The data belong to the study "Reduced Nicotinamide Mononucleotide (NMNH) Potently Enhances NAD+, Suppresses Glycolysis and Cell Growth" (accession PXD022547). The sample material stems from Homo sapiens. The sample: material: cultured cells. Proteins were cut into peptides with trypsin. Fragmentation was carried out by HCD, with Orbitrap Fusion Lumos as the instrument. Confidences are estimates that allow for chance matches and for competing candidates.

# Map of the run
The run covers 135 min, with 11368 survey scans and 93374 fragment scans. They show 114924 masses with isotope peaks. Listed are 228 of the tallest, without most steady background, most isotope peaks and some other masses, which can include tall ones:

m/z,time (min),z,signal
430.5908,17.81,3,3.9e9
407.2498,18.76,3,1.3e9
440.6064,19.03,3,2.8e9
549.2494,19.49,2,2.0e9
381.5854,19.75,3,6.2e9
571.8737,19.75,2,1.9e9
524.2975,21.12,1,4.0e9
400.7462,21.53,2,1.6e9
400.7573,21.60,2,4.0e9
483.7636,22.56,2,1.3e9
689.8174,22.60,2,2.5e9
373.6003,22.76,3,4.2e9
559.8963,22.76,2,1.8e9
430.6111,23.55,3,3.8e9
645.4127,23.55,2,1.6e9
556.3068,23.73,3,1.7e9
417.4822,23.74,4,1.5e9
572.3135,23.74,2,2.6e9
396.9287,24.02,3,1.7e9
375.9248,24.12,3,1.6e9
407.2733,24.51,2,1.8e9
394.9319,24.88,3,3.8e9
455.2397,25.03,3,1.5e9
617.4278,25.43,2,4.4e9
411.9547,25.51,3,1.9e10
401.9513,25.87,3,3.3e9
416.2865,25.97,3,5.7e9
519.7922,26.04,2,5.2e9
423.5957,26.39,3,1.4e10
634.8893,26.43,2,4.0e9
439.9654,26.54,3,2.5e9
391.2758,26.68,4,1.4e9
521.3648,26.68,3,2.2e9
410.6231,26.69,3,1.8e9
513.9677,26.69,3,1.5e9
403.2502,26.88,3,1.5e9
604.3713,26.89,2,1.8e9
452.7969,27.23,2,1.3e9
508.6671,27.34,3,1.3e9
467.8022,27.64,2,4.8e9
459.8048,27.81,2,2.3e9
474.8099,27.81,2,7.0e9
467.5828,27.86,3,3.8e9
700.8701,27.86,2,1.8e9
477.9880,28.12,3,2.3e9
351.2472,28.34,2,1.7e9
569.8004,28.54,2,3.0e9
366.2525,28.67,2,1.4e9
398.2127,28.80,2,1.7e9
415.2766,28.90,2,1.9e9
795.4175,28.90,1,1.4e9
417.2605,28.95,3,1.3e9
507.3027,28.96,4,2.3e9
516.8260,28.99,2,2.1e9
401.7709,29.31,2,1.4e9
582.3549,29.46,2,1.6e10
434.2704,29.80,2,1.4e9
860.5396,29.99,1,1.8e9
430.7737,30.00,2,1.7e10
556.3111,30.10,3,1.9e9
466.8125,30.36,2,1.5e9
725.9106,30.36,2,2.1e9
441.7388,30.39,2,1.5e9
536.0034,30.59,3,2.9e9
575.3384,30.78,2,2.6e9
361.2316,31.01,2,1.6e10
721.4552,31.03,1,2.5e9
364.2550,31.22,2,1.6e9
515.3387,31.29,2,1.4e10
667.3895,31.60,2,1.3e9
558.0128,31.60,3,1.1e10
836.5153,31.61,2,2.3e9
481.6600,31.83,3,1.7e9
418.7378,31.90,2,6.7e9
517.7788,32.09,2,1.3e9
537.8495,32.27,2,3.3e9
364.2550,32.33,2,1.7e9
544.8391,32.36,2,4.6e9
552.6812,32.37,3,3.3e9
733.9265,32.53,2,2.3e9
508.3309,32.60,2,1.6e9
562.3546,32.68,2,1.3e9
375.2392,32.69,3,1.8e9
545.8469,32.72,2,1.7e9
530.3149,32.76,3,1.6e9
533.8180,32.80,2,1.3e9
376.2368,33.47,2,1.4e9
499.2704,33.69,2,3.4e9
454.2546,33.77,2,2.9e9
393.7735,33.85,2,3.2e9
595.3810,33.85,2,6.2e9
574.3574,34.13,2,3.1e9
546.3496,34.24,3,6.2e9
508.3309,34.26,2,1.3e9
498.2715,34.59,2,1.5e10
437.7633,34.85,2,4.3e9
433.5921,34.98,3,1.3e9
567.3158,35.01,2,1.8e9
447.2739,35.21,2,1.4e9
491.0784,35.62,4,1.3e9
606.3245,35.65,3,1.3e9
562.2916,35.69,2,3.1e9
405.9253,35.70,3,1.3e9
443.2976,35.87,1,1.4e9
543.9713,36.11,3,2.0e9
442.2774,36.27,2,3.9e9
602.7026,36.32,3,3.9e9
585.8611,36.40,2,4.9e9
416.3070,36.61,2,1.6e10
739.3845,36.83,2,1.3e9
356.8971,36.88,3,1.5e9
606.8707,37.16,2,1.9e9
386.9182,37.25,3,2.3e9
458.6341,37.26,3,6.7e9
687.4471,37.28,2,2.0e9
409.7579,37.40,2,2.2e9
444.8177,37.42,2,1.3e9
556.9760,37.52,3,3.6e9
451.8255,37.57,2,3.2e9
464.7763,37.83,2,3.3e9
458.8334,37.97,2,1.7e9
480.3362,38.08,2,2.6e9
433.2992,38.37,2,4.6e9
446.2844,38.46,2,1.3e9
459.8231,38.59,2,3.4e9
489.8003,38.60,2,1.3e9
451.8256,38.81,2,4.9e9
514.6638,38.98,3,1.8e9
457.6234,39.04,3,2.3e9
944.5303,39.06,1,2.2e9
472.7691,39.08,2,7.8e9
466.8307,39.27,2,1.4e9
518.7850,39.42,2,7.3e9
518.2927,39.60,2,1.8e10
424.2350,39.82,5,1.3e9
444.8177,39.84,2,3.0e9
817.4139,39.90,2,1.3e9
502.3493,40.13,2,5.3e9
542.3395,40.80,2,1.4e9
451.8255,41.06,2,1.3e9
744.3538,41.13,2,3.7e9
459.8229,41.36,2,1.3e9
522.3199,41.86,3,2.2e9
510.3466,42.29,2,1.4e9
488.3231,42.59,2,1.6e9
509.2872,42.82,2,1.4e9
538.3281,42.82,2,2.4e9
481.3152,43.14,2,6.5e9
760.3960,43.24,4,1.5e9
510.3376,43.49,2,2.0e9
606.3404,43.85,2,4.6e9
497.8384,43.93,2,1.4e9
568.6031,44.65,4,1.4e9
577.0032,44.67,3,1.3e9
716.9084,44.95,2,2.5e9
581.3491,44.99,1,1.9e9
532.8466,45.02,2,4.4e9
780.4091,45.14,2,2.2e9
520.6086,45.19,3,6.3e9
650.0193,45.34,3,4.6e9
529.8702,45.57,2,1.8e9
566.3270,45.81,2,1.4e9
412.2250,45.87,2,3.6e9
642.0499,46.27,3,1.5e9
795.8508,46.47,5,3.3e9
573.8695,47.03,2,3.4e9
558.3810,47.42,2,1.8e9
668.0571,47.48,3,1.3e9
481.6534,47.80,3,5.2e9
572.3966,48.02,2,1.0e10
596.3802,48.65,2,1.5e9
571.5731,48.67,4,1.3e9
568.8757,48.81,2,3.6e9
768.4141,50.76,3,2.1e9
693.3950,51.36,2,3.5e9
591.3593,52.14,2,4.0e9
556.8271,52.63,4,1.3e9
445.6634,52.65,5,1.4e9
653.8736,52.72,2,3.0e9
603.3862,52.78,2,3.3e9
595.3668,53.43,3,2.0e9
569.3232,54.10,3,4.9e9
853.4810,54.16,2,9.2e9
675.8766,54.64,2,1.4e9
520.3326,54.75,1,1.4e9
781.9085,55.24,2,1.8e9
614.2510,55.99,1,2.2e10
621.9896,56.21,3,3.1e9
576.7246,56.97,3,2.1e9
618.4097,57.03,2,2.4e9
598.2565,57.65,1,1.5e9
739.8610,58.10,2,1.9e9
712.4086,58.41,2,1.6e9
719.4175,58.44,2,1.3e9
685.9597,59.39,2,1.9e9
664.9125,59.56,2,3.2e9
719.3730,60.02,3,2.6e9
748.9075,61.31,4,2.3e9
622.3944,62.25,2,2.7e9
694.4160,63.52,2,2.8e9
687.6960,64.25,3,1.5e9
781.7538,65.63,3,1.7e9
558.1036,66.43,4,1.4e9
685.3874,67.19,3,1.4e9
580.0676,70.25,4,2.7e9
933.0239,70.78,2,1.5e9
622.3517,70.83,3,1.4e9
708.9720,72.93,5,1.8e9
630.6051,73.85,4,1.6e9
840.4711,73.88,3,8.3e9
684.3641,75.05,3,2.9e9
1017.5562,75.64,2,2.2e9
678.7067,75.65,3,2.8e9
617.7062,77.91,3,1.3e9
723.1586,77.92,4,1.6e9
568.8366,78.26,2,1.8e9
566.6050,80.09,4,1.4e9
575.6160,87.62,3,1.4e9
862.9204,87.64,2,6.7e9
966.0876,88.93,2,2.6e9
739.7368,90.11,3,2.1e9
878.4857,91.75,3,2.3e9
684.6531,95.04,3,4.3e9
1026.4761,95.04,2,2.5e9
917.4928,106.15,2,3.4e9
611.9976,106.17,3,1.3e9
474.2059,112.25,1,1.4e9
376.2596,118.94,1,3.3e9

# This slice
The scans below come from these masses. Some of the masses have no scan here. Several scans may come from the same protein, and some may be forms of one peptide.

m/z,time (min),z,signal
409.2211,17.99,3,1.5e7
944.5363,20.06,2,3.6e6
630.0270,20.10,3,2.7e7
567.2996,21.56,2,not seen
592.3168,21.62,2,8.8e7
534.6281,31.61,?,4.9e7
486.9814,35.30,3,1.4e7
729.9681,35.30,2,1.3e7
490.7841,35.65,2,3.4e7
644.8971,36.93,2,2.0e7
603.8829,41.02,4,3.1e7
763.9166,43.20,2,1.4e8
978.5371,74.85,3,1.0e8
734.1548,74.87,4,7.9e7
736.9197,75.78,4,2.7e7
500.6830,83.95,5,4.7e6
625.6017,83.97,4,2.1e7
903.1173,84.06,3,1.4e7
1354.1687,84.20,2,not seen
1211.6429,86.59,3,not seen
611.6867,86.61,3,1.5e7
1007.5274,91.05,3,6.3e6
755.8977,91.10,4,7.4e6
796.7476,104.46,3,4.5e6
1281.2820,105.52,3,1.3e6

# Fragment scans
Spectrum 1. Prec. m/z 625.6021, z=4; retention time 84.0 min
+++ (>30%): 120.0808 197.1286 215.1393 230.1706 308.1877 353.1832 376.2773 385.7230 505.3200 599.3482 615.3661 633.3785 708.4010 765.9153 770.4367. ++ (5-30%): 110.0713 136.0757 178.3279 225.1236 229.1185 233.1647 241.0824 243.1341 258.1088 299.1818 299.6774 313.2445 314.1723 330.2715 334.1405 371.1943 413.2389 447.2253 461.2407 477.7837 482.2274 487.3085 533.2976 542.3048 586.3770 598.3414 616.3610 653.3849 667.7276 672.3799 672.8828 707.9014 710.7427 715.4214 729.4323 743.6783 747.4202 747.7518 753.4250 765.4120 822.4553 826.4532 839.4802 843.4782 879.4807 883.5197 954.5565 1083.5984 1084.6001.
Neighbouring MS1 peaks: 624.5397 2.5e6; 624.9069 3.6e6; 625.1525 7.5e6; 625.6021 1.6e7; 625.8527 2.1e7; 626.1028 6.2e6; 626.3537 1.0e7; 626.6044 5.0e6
What it could be:
  EIQEK[TMT6plex]LDAFIEALHQEK[TMT6plex], probability 0.99
Source protein: Dynamin-like GTPase OPA1, mitochondrial (OPA1, O60313)
Annotated peaks: imm. H 110.07; imm. F 120.08; a2 215.14; b2-H2O 225.12; internal-LD 229.12; intact tag 230.17; b2 243.13; internal-QE 258.11; y3-H2O 2+ 308.19; internal-IEA 314.17; internal-DAF 334.14; b3-H2O 353.18; b3 371.19; y1 376.28; y4 2+ 385.72; internal-LDAF 447.23; internal-AFIE 461.24; y6 2+ 477.78; b4-H2O 482.23; y2-H2O 487.31; y2 505.32; y7-H2O 2+ 533.30; y7 2+ 542.30; internal-K[TMT6plex]LD 586.38; y3-H2O 615.37; y3 633.38; y9 2+ 672.38; y10 2+ 707.90; internal-EK[TMT6plex]LD 715.42; y11 2+ 765.41; y4 770.44; b5-H2O 839.48; y5 883.52; y6 954.56; y7 1083.60; y7 isotope 1084.60

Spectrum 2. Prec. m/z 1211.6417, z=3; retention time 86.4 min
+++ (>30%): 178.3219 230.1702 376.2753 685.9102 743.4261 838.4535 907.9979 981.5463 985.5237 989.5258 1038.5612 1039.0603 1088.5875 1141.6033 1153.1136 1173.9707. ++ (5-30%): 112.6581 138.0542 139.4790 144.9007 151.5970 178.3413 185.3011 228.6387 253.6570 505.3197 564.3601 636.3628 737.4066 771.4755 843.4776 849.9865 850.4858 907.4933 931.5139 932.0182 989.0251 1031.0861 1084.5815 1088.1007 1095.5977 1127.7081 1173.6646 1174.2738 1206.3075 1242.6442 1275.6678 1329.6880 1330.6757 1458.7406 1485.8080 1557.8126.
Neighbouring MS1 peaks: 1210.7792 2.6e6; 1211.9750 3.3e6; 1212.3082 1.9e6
What it could be: not identified

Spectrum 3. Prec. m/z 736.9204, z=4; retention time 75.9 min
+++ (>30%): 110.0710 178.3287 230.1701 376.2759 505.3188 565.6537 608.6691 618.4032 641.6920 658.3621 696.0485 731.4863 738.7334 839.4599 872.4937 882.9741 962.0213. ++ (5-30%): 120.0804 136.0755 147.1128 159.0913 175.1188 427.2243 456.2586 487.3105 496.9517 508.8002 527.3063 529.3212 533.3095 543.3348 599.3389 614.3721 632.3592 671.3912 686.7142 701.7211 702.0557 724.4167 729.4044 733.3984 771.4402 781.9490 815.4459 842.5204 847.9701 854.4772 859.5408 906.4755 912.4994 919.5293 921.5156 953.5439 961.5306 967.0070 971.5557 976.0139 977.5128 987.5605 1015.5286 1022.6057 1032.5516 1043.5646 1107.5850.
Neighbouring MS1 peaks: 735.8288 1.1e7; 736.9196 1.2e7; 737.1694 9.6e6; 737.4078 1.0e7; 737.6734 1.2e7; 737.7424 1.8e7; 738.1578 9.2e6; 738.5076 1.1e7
What it could be:
  [TMT6plex]-GLEEITVHNK[TMT6plex]DEVYQILEK[TMT6plex], probability 0.99
Source protein: Kinesin-like protein KIF11 (KIF11, P52732)
Annotated peaks: imm. H 110.07; imm. Y 136.08; intact tag 230.17; y1 376.28; y2-H2O 487.31; y2 505.32; b10 3+ 527.31; b3 529.32; b11 3+ 565.65; b12 3+ 608.67; y3 618.40; b13 3+ 641.69; b4 658.36; b14 3+ 696.05; y4 731.49; b15 3+ 738.73; b5 771.44; b10-NH3 2+ 781.95; b11-NH3 2+ 839.46; y5-NH3 842.52; b11 2+ 847.97; b6-H2O 854.48; y5 859.54; b6 872.49; b12 2+ 912.50; b7-H2O 953.54; b13 2+ 962.02; b7 971.56; y12 2+ 987.56; y6 1022.61; b14 2+ 1043.56; b15 2+ 1107.59

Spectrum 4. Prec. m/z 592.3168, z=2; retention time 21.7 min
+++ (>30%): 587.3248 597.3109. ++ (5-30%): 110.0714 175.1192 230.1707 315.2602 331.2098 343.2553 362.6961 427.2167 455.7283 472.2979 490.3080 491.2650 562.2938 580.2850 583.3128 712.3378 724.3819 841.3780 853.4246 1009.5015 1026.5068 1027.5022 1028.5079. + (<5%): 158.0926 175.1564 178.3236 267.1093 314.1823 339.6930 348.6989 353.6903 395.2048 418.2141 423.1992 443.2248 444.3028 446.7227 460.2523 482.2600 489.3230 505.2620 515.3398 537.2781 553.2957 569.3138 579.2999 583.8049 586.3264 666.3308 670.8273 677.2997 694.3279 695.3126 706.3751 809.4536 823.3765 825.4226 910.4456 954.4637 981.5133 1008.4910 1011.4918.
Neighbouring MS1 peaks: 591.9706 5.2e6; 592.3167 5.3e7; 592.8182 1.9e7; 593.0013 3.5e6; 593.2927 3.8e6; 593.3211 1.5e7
What it could be:
  [TMT6plex]-ETHPDSLR, probability 0.70
  something else, probability 0.30
Source protein: Nucleoside diphosphate kinase homolog 5 (NME5, P56597), if the peptide is right
Annotated peaks: imm. H 110.07; y1-NH3 158.09; y1 175.12; intact tag 230.17; y6-H2O 2+ 353.69; y6 2+ 362.70; b2 460.25; b7 2+ 505.26; a3 569.31; b3-H2O 579.30; precursor-H2O 2+ 583.31; precursor-NH3 2+ 583.80; y5 587.32; b3 597.31; y6-H2O 706.38; y6 724.38; y7 825.42; b7 1009.50

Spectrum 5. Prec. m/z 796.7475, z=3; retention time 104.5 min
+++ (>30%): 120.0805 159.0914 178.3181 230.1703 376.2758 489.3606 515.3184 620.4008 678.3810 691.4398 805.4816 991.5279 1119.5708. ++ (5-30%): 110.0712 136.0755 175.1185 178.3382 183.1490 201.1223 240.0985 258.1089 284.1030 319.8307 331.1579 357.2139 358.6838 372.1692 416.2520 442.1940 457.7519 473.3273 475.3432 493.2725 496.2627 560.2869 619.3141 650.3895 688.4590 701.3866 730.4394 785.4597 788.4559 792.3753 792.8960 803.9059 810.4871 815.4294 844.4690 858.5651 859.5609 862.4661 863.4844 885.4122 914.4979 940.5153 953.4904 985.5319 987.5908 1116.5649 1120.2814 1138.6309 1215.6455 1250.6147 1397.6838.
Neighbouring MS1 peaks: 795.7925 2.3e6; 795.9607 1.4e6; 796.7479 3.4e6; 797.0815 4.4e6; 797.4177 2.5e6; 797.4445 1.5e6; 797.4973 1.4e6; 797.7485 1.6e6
What it could be:
  [TMT6plex]-WVYPSEQMFWNAMLK[TMT6plex], probability 0.99
Source protein: Holocytochrome c-type synthase (HCCS, P53701)
Annotated peaks: imm. F 120.08; imm. Y 136.08; imm. W 159.09; intact tag 230.17; internal-EQ-H2O 240.10; internal-EQ 258.11; internal-WNA 372.17; y1 376.28; b1 416.25; internal-PSEQ 442.19; y2 489.36; b2 515.32; y3 620.40; a3 650.39; b3 678.38; y4 691.44; y5-NH3 788.46; y5 805.48; b5 862.47; b7 1119.57; y7 1138.63; b8 1250.61; b9 1397.68

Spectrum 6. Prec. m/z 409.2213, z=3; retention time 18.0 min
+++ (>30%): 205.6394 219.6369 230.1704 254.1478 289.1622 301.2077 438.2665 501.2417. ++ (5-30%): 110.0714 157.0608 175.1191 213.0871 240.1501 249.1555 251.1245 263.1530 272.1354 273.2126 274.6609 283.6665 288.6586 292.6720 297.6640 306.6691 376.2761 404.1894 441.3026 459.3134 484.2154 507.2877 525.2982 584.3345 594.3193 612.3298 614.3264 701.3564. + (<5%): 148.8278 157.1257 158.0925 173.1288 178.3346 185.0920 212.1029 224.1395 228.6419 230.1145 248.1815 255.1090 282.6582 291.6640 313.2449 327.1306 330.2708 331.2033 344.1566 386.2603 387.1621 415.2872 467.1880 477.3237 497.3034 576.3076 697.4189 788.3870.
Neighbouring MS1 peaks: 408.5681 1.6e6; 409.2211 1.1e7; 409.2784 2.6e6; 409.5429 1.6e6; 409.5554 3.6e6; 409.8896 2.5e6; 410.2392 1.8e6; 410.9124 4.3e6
What it could be:
  [TMT6plex]-AHSSLPDNR, probability 0.99
Source protein: Protein virilizer homolog (VIRMA, Q69YN4)
Annotated peaks: imm. H 110.07; y1-NH3 158.09; y1 175.12; internal-PD-CO 185.09; internal-PD 213.09; b2 2+ 219.64; intact tag 230.17; y4 2+ 251.12; b3-H2O 2+ 254.15; b3 2+ 263.15; y2-NH3 272.14; a1 273.21; y2 289.16; b4-H2O 2+ 297.66; b1 301.21; b4 2+ 306.67; internal-PDN 327.13; y3-NH3 387.16; y3 404.19; b2 438.27; y4-NH3 484.22; a3 497.30; y4 501.24; b3-H2O 507.29; b3 525.30; a4 584.33; b4-H2O 594.32; b4 612.33; y5 614.33; y6 701.36; y7 788.39

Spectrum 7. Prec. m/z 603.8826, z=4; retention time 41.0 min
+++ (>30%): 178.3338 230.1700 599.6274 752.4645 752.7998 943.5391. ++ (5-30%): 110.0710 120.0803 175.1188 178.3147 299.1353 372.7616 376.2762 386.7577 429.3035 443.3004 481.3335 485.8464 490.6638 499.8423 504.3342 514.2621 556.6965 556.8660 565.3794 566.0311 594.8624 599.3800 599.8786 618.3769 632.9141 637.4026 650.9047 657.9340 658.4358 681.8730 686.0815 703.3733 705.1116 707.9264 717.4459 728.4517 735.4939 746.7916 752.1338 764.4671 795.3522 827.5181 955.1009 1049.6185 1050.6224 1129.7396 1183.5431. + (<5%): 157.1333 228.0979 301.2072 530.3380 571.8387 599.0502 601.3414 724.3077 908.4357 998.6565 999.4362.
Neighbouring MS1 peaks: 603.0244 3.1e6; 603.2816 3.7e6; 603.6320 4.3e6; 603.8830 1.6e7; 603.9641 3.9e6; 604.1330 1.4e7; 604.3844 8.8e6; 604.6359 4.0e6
What it could be:
  [TMT6plex]-AK[TMT6plex]NILNK[TMT6plex]PEVNQK[TMT6plex], probability 0.99
Source protein: Kinesin-like protein KIF11 (KIF11, P52732)
Annotated peaks: intact tag 230.17; b1 301.21; y1 376.28; b3 2+ 386.76; b4 2+ 443.30; b7 3+ 490.66; b5 2+ 499.84; y2 504.33; b6 2+ 556.87; b9 3+ 566.03; b10 3+ 599.05; precursor-H2O 4+ 599.38; precursor-NH3 4+ 599.63; precursor-NH3 4+ isotope 599.88; y3 618.38; y7 2+ 650.90; y8 2+ 707.93; y4 717.45; b7 2+ 735.49; y9 2+ 764.47; y6 943.54; b11 2+ 955.10

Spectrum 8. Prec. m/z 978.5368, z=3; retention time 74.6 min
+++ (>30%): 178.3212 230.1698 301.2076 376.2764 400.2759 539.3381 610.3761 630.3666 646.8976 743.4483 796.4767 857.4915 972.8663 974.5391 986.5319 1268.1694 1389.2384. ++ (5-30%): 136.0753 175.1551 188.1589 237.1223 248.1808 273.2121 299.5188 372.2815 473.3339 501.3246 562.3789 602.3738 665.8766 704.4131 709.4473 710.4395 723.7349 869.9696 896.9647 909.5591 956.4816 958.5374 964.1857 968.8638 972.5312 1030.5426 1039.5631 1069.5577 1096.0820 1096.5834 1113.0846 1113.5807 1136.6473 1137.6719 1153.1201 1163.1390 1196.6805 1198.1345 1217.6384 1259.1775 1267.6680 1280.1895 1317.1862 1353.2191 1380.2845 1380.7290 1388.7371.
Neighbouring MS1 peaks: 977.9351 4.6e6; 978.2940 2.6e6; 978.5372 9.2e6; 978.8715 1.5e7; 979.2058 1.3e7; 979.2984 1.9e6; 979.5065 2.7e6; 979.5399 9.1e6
What it could be:
  [TMT6plex]-AVTELNEPLSNEDRNLLSVAYK[TMT6plex], probability 0.99
Source protein: 14-3-3 protein eta (YWHAH, Q04917)
Annotated peaks: imm. Y 136.08; intact tag 230.17; a1 273.21; b1 301.21; a2 372.28; y1 376.28; b2 400.28; a3 473.33; b3 501.32; y2 539.34; a4 602.37; y3 610.38; b4 630.37; y9 2+ 646.90; y10 2+ 704.41; y4 709.45; b5 743.45; y5 796.48; b6 857.49; y6 909.56; b15 2+ 956.48; a7 958.54; precursor-H2O 3+ 972.53; precursor-NH3 3+ 972.87; y15 2+ 974.54; b7 986.53; y16-NH3 2+ 1030.54; b17 2+ 1069.56; y17 2+ 1096.08; y17 2+ isotope 1096.58; b18 2+ 1113.08; b18 2+ isotope 1113.58; b9 1196.68; b20 2+ 1198.13; y20 2+ 1267.67; y20 2+ isotope 1268.17; b11-NH3 1380.73

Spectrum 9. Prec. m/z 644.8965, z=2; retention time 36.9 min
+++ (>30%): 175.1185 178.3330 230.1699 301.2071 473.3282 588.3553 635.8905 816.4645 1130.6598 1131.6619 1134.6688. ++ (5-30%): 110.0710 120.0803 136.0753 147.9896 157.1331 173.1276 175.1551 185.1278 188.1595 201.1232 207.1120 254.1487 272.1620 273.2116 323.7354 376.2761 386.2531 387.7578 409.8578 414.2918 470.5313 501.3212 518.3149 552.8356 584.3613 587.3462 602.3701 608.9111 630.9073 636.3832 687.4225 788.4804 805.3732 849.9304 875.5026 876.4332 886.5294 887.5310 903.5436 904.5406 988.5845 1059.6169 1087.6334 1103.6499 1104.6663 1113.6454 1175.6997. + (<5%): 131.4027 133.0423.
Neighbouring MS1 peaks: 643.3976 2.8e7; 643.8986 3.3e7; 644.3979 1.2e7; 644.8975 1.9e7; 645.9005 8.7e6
What it could be:
  [TMT6plex]-AISSVEPK[TMT6plex], probability 0.99
Source protein: Envoplakin (EVPL, Q92817)
Annotated peaks: intact tag 230.17; a1 273.21; b1 301.21; y1 376.28; b2 414.29; y2 473.33; b3 501.32; y3-H2O 584.36; b4 588.36; y3 602.37; precursor-H2O 2+ 635.89; precursor-NH3 2+ 636.38; b5 687.42; b6 816.46; y6 875.50; y7 988.58

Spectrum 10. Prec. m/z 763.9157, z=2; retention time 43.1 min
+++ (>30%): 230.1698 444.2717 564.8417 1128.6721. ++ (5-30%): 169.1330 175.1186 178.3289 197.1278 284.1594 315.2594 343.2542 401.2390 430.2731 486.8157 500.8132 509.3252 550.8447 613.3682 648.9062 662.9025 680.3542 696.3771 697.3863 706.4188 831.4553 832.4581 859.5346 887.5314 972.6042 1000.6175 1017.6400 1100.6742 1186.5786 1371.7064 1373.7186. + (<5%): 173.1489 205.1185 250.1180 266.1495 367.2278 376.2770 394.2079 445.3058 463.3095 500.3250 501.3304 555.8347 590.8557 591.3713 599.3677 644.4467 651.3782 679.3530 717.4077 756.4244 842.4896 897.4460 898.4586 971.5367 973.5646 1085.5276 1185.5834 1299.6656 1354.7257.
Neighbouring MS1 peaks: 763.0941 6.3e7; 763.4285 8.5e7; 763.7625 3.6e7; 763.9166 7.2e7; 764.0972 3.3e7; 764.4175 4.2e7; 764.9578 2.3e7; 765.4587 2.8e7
What it could be:
  [TMT6plex]-ITWSNPPAQGAR, probability 0.65
  something else, probability 0.35
Source protein: Aspartate aminotransferase, cytoplasmic (GOT1, P17174), if the peptide is right
Annotated peaks: y1 175.12; intact tag 230.17; a1 315.26; b1 343.25; y7-NH3 679.35; y7 696.38; b4 717.41; b5 831.46; y9 897.45

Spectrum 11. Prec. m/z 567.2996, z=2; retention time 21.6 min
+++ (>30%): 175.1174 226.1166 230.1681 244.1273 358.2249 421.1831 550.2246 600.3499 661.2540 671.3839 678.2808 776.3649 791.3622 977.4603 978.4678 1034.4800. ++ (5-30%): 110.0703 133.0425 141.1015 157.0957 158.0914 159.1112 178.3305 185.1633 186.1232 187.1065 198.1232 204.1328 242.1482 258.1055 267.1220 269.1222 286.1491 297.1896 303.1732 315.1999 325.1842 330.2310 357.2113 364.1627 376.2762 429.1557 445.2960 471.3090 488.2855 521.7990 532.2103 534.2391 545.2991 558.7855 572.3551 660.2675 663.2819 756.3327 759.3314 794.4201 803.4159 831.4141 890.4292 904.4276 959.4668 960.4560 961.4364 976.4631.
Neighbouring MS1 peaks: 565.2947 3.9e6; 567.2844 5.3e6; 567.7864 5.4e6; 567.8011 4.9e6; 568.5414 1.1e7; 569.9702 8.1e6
What it could be:
  [TMT6plex]-QLEAC[Carbamidomethyl]QR, probability 0.99
Source protein: 2'-5'-oligoadenylate synthase 1 (OAS1, P00973) (or a close relative)
Annotated peaks: imm. C(cam) 133.04; y1-NH3 158.09; y1 175.12; intact tag 230.17; y2-NH3 286.15; y2 303.17; a1 330.23; b1 358.22; b2 471.31; y4 534.24; precursor-NH3 2+ 558.79; a3 572.36; b3 600.35; y5 663.28; b4 671.38; y6-NH3 759.33; y6 776.36; a5 803.42; b5 831.41; b6 959.47

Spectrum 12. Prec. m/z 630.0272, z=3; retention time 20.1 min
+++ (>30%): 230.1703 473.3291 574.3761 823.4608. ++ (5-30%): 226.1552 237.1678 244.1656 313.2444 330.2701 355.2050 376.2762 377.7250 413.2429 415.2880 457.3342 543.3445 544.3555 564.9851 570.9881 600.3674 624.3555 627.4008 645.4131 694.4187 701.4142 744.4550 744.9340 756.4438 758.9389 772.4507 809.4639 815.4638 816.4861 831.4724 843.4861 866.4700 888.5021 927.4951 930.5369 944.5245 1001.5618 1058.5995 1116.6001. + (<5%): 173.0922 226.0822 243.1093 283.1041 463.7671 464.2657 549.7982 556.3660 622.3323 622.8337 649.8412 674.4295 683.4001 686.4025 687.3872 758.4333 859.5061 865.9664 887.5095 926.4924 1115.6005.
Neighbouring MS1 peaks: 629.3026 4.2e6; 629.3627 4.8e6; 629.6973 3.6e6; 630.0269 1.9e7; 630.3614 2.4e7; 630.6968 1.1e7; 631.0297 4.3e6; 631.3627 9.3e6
What it could be:
  K[TMT6plex]GQGTAATGNQATPK[TMT6plex], probability 0.98
Source protein: FK506-binding protein 15 (FKBP15, Q5T1M5)
Annotated peaks: internal-TA 173.09; intact tag 230.17; y2 2+ 237.17; internal-NQ 243.11; a1 330.27; y1 376.28; b6-H2O 2+ 377.73; b7-H2O 2+ 413.24; b2 415.29; b8-H2O 2+ 463.77; y2 473.33; b3 543.34; y3-H2O 556.37; y3 574.38; b4 600.37; b11 2+ 622.33; b11 2+ isotope 622.83; precursor-NH3 3+ 624.36; y4-H2O 627.40; y4 645.41; b5-H2O 683.40; b5 701.41; a6 744.46; y5-NH3 756.44; b6 772.45; b7 843.49; y6 887.51; b9 1001.56; b10 1115.60; b10 isotope 1116.60

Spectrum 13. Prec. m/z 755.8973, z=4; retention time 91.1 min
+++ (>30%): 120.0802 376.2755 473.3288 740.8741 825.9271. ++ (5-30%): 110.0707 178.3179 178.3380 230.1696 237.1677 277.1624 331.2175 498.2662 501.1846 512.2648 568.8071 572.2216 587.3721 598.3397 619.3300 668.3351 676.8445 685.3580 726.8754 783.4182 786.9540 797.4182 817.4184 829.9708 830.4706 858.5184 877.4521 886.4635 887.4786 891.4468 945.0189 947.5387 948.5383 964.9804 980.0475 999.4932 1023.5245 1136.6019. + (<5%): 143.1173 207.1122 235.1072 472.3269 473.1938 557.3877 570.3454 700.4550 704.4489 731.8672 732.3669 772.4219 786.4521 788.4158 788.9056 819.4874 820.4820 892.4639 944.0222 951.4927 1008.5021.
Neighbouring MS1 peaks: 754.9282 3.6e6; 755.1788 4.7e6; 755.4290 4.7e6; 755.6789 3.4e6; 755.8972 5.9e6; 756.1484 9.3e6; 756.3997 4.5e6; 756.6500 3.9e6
What it could be:
  [TMT6plex]-TPGTWNHITDQIGMFSFTGLNPK[TMT6plex], probability 0.99
Source protein: Aspartate aminotransferase, cytoplasmic (GOT1, P17174)
Annotated peaks: imm. H 110.07; imm. F 120.08; internal-FS-CO 207.11; intact tag 230.17; internal-FS 235.11; y2 2+ 237.17; b1 331.22; y1 376.28; y2 473.33; b7 2+ 512.26; b8 2+ 568.81; y3-NH3 570.35; y3 587.37; b9 2+ 619.33; b10-NH3 2+ 668.34; b10 2+ 676.84; y4 700.46; b11-H2O 2+ 731.87; b11-NH3 2+ 732.37; b11 2+ 740.87; b5 772.42; b12-H2O 2+ 788.42; b12-NH3 2+ 788.91; b12 2+ 797.42; b13-NH3 2+ 817.42; b13 2+ 825.93; y6 858.52; b6 886.46; b14 2+ 891.45; y14 2+ 892.46; b15 2+ 964.98; b16-H2O 2+ 999.49; b16 2+ 1008.50; b7 1023.52; b8 1136.60

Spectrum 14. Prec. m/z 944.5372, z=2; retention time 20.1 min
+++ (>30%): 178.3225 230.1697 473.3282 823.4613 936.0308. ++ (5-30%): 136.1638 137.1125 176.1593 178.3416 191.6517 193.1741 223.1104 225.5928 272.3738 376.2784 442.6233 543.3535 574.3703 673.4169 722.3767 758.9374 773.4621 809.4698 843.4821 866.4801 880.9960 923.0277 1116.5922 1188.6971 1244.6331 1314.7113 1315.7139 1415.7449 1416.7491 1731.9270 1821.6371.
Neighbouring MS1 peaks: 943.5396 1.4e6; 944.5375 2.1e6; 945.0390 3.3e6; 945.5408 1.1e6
What it could be:
  K[TMT6plex]GQGTAATGNQATPK[TMT6plex], probability 0.45
  [TMT6plex]-KGQGTAATGNQATPK[TMT6plex], probability 0.35
  something else, probability 0.20
Source protein: FK506-binding protein 15 (FKBP15, Q5T1M5), if the peptide is right
Annotated peaks, assuming the first: intact tag 230.17; y1 376.28; y2 473.33; b3 543.35; y3 574.37; y5 773.46; b7 843.48; precursor-NH3 2+ 936.03; b12 1314.71; b12 isotope 1315.71; b13 1415.74; b13 isotope 1416.75

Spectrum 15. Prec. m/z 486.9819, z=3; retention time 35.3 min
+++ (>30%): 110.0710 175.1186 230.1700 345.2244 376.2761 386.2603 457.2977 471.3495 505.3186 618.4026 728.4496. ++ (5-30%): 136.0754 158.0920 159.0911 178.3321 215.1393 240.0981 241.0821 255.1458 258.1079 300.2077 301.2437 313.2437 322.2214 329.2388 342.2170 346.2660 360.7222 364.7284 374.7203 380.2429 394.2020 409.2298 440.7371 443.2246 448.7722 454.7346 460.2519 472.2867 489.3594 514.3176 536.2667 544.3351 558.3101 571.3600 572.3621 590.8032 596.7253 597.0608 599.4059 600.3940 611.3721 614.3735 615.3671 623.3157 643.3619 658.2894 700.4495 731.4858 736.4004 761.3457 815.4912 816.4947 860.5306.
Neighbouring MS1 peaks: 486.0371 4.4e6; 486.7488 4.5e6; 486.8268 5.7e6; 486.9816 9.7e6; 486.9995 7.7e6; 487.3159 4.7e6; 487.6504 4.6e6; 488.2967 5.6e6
What it could be:
  LK[TMT6plex]QEILEK[TMT6plex], probability 0.99
Source protein: FK506-binding protein 15 (FKBP15, Q5T1M5)
Annotated peaks: intact tag 230.17; b3 2+ 300.21; b4 2+ 364.73; y1 376.28; b2 471.35; y2 505.32; b3 599.41; y3-H2O 600.39; internal-K[TMT6plex]QE 615.37; y3 618.40; b4 728.45; y4 731.49; y5 860.53

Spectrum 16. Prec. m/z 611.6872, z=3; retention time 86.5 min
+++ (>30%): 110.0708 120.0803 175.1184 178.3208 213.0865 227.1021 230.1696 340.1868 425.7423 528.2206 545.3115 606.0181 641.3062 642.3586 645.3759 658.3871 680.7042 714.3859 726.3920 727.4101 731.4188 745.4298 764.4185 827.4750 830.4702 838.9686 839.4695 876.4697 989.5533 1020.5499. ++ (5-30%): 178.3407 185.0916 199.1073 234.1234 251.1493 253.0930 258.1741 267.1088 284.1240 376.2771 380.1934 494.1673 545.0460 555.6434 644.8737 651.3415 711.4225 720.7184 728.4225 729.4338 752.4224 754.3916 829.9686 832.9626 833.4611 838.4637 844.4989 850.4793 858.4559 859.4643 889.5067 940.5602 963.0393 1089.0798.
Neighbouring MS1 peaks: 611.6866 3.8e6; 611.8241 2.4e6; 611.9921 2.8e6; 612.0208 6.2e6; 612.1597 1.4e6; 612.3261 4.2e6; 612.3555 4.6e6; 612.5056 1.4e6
What it could be:
  [TMT6plex]-TVDISMILSEAIRR, probability 0.99
Source protein: Phosphoribosyl pyrophosphate synthase-associated protein 2 (PRPSAP2, O60256)
Annotated peaks: y1 175.12; intact tag 230.17; y4 2+ 258.17; b3 545.31; y11 2+ 644.87; y6-NH3 714.39; y6 731.42; b5 745.43; y7-NH3 827.48; b13 2+ 829.97; y7 844.50; b6-H2O 858.46; b6-H2O isotope 859.46; b6 876.47; y8-NH3 940.56; b7 989.55

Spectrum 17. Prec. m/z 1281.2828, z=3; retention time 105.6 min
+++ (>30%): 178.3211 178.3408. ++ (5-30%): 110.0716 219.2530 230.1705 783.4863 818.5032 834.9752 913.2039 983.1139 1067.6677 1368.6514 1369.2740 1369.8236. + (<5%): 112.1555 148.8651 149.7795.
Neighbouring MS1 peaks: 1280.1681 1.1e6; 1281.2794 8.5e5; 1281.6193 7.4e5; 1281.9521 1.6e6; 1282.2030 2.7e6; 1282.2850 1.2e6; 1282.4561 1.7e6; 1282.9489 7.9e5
What it could be: not identified

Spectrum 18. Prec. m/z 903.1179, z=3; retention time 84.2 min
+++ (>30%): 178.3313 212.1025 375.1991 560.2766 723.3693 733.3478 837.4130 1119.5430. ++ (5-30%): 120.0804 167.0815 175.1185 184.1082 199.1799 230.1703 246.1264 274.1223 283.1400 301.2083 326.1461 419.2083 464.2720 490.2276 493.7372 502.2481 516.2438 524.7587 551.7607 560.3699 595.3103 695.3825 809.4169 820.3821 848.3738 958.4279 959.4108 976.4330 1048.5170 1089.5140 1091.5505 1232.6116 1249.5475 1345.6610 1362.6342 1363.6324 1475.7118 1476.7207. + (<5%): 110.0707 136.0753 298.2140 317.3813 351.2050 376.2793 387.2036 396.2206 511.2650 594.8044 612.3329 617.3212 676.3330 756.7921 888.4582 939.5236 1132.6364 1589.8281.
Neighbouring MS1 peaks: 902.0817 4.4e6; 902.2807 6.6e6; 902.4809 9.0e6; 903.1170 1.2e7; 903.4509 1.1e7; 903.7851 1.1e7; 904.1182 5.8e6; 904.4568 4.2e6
What it could be:
  [TMT6plex]-AYMQNPNAIILC[Carbamidomethyl]IQDGSVDAER, probability 0.99
Source protein: Dynamin-like GTPase OPA1, mitochondrial (OPA1, O60313)
Annotated peaks: imm. Y 136.08; y1 175.12; internal-NP-CO 184.11; internal-NP 212.10; intact tag 230.17; internal-LC[Carbamidomethyl]-CO 246.13; internal-LC[Carbamidomethyl] 274.12; internal-PNA 283.14; internal-AII 298.21; b1 301.21; internal-NPN 326.15; y3 375.20; internal-ILC[Carbamidomethyl] 387.20; b2 464.27; y4 490.23; b3 595.31; y6 676.33; b4 723.37; y7 733.35; a5 809.42; b5-NH3 820.38; b5 837.41; y8 848.37; y9-H2O 958.43; y9-NH3 959.41; y9 976.43; b7 1048.52; y10 1089.51; a8 1091.55; b8 1119.54; y11 1249.55; y12 1362.63; y12 isotope 1363.63; y13 1475.71; y13 isotope 1476.72

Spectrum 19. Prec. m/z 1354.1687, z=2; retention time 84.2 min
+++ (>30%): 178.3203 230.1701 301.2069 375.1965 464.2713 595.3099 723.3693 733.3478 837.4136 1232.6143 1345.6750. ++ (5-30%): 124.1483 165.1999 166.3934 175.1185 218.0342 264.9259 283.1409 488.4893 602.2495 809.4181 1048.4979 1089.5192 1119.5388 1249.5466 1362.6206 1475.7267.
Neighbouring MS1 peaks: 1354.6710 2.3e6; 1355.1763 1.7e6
Same neutral mass as scan 18, at another charge and at about the same time. The peaks in common include that scan's b8, y1, y3, y7, y10, y11, y12 and y13.
What it could be:
  [TMT6plex]-AYMQNPNAIILC[Carbamidomethyl]IQDGSVDAER, probability 0.99
Source protein: Dynamin-like GTPase OPA1, mitochondrial (OPA1, O60313)
Annotated peaks: y1 175.12; intact tag 230.17; internal-PNA 283.14; b1 301.21; y3 375.20; b2 464.27; b3 595.31; b4 723.37; y7 733.35; a5 809.42; b5 837.41; b7 1048.50; y10 1089.52; b8 1119.54; b9 1232.61; y11 1249.55; precursor-NH3 2+ 1345.68; y12 1362.62; y13 1475.73

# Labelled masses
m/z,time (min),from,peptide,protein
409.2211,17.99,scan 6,[TMT6plex]-AHSSLPDNR,VIRMA
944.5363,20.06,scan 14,K[TMT6plex]GQGTAATGNQATPK[TMT6plex] (only a guess),"FKBP15, if the peptide is right"
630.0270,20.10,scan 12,K[TMT6plex]GQGTAATGNQATPK[TMT6plex],FKBP15
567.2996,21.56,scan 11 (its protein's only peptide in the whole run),[TMT6plex]-QLEAC[Carbamidomethyl]QR,OAS1 (or a close relative) (rests on one peptide)
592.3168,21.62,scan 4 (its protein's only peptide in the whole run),[TMT6plex]-ETHPDSLR (uncertain),"NME5, if the peptide is right (rests on one peptide)"
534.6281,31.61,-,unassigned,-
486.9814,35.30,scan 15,LK[TMT6plex]QEILEK[TMT6plex],FKBP15
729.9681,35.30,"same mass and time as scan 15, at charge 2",LK[TMT6plex]QEILEK[TMT6plex],FKBP15
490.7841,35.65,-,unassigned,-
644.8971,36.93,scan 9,[TMT6plex]-AISSVEPK[TMT6plex],EVPL
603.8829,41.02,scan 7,[TMT6plex]-AK[TMT6plex]NILNK[TMT6plex]PEVNQK[TMT6plex],KIF11
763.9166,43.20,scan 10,[TMT6plex]-ITWSNPPAQGAR (uncertain),"GOT1, if the peptide is right"
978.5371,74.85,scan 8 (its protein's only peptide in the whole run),[TMT6plex]-AVTELNEPLSNEDRNLLSVAYK[TMT6plex],YWHAH (rests on one peptide)
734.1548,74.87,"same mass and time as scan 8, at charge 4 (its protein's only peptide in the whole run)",[TMT6plex]-AVTELNEPLSNEDRNLLSVAYK[TMT6plex],YWHAH (rests on one peptide)
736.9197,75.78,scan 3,[TMT6plex]-GLEEITVHNK[TMT6plex]DEVYQILEK[TMT6plex],KIF11
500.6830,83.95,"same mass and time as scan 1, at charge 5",EIQEK[TMT6plex]LDAFIEALHQEK[TMT6plex],OPA1
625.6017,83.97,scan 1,EIQEK[TMT6plex]LDAFIEALHQEK[TMT6plex],OPA1
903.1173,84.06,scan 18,[TMT6plex]-AYMQNPNAIILC[Carbamidomethyl]IQDGSVDAER,OPA1
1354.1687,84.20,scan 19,[TMT6plex]-AYMQNPNAIILC[Carbamidomethyl]IQDGSVDAER,OPA1
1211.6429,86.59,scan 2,unassigned,-
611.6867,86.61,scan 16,[TMT6plex]-TVDISMILSEAIRR,PRPSAP2
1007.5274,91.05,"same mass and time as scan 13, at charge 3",[TMT6plex]-TPGTWNHITDQIGMFSFTGLNPK[TMT6plex],GOT1
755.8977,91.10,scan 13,[TMT6plex]-TPGTWNHITDQIGMFSFTGLNPK[TMT6plex],GOT1
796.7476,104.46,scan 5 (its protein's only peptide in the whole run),[TMT6plex]-WVYPSEQMFWNAMLK[TMT6plex],HCCS (rests on one peptide)
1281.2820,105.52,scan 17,unassigned,-

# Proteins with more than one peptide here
- Scans 1, 18 and 19: 2 peptides of Dynamin-like GTPase OPA1, mitochondrial (OPA1, O60313). These scans cover residues 424-445 and 944-960 of its 960 residues.
- Scans 3 and 7: 2 peptides of Kinesin-like protein KIF11 (KIF11, P52732). These scans cover residues 198-216 and 356-368 of its 1056 residues.
- Scans 12 and 15: 2 peptides of FK506-binding protein 15 (FKBP15, Q5T1M5). These scans cover residues 49-63 and 577-584 of its 1219 residues. Scan 14 may belong here too.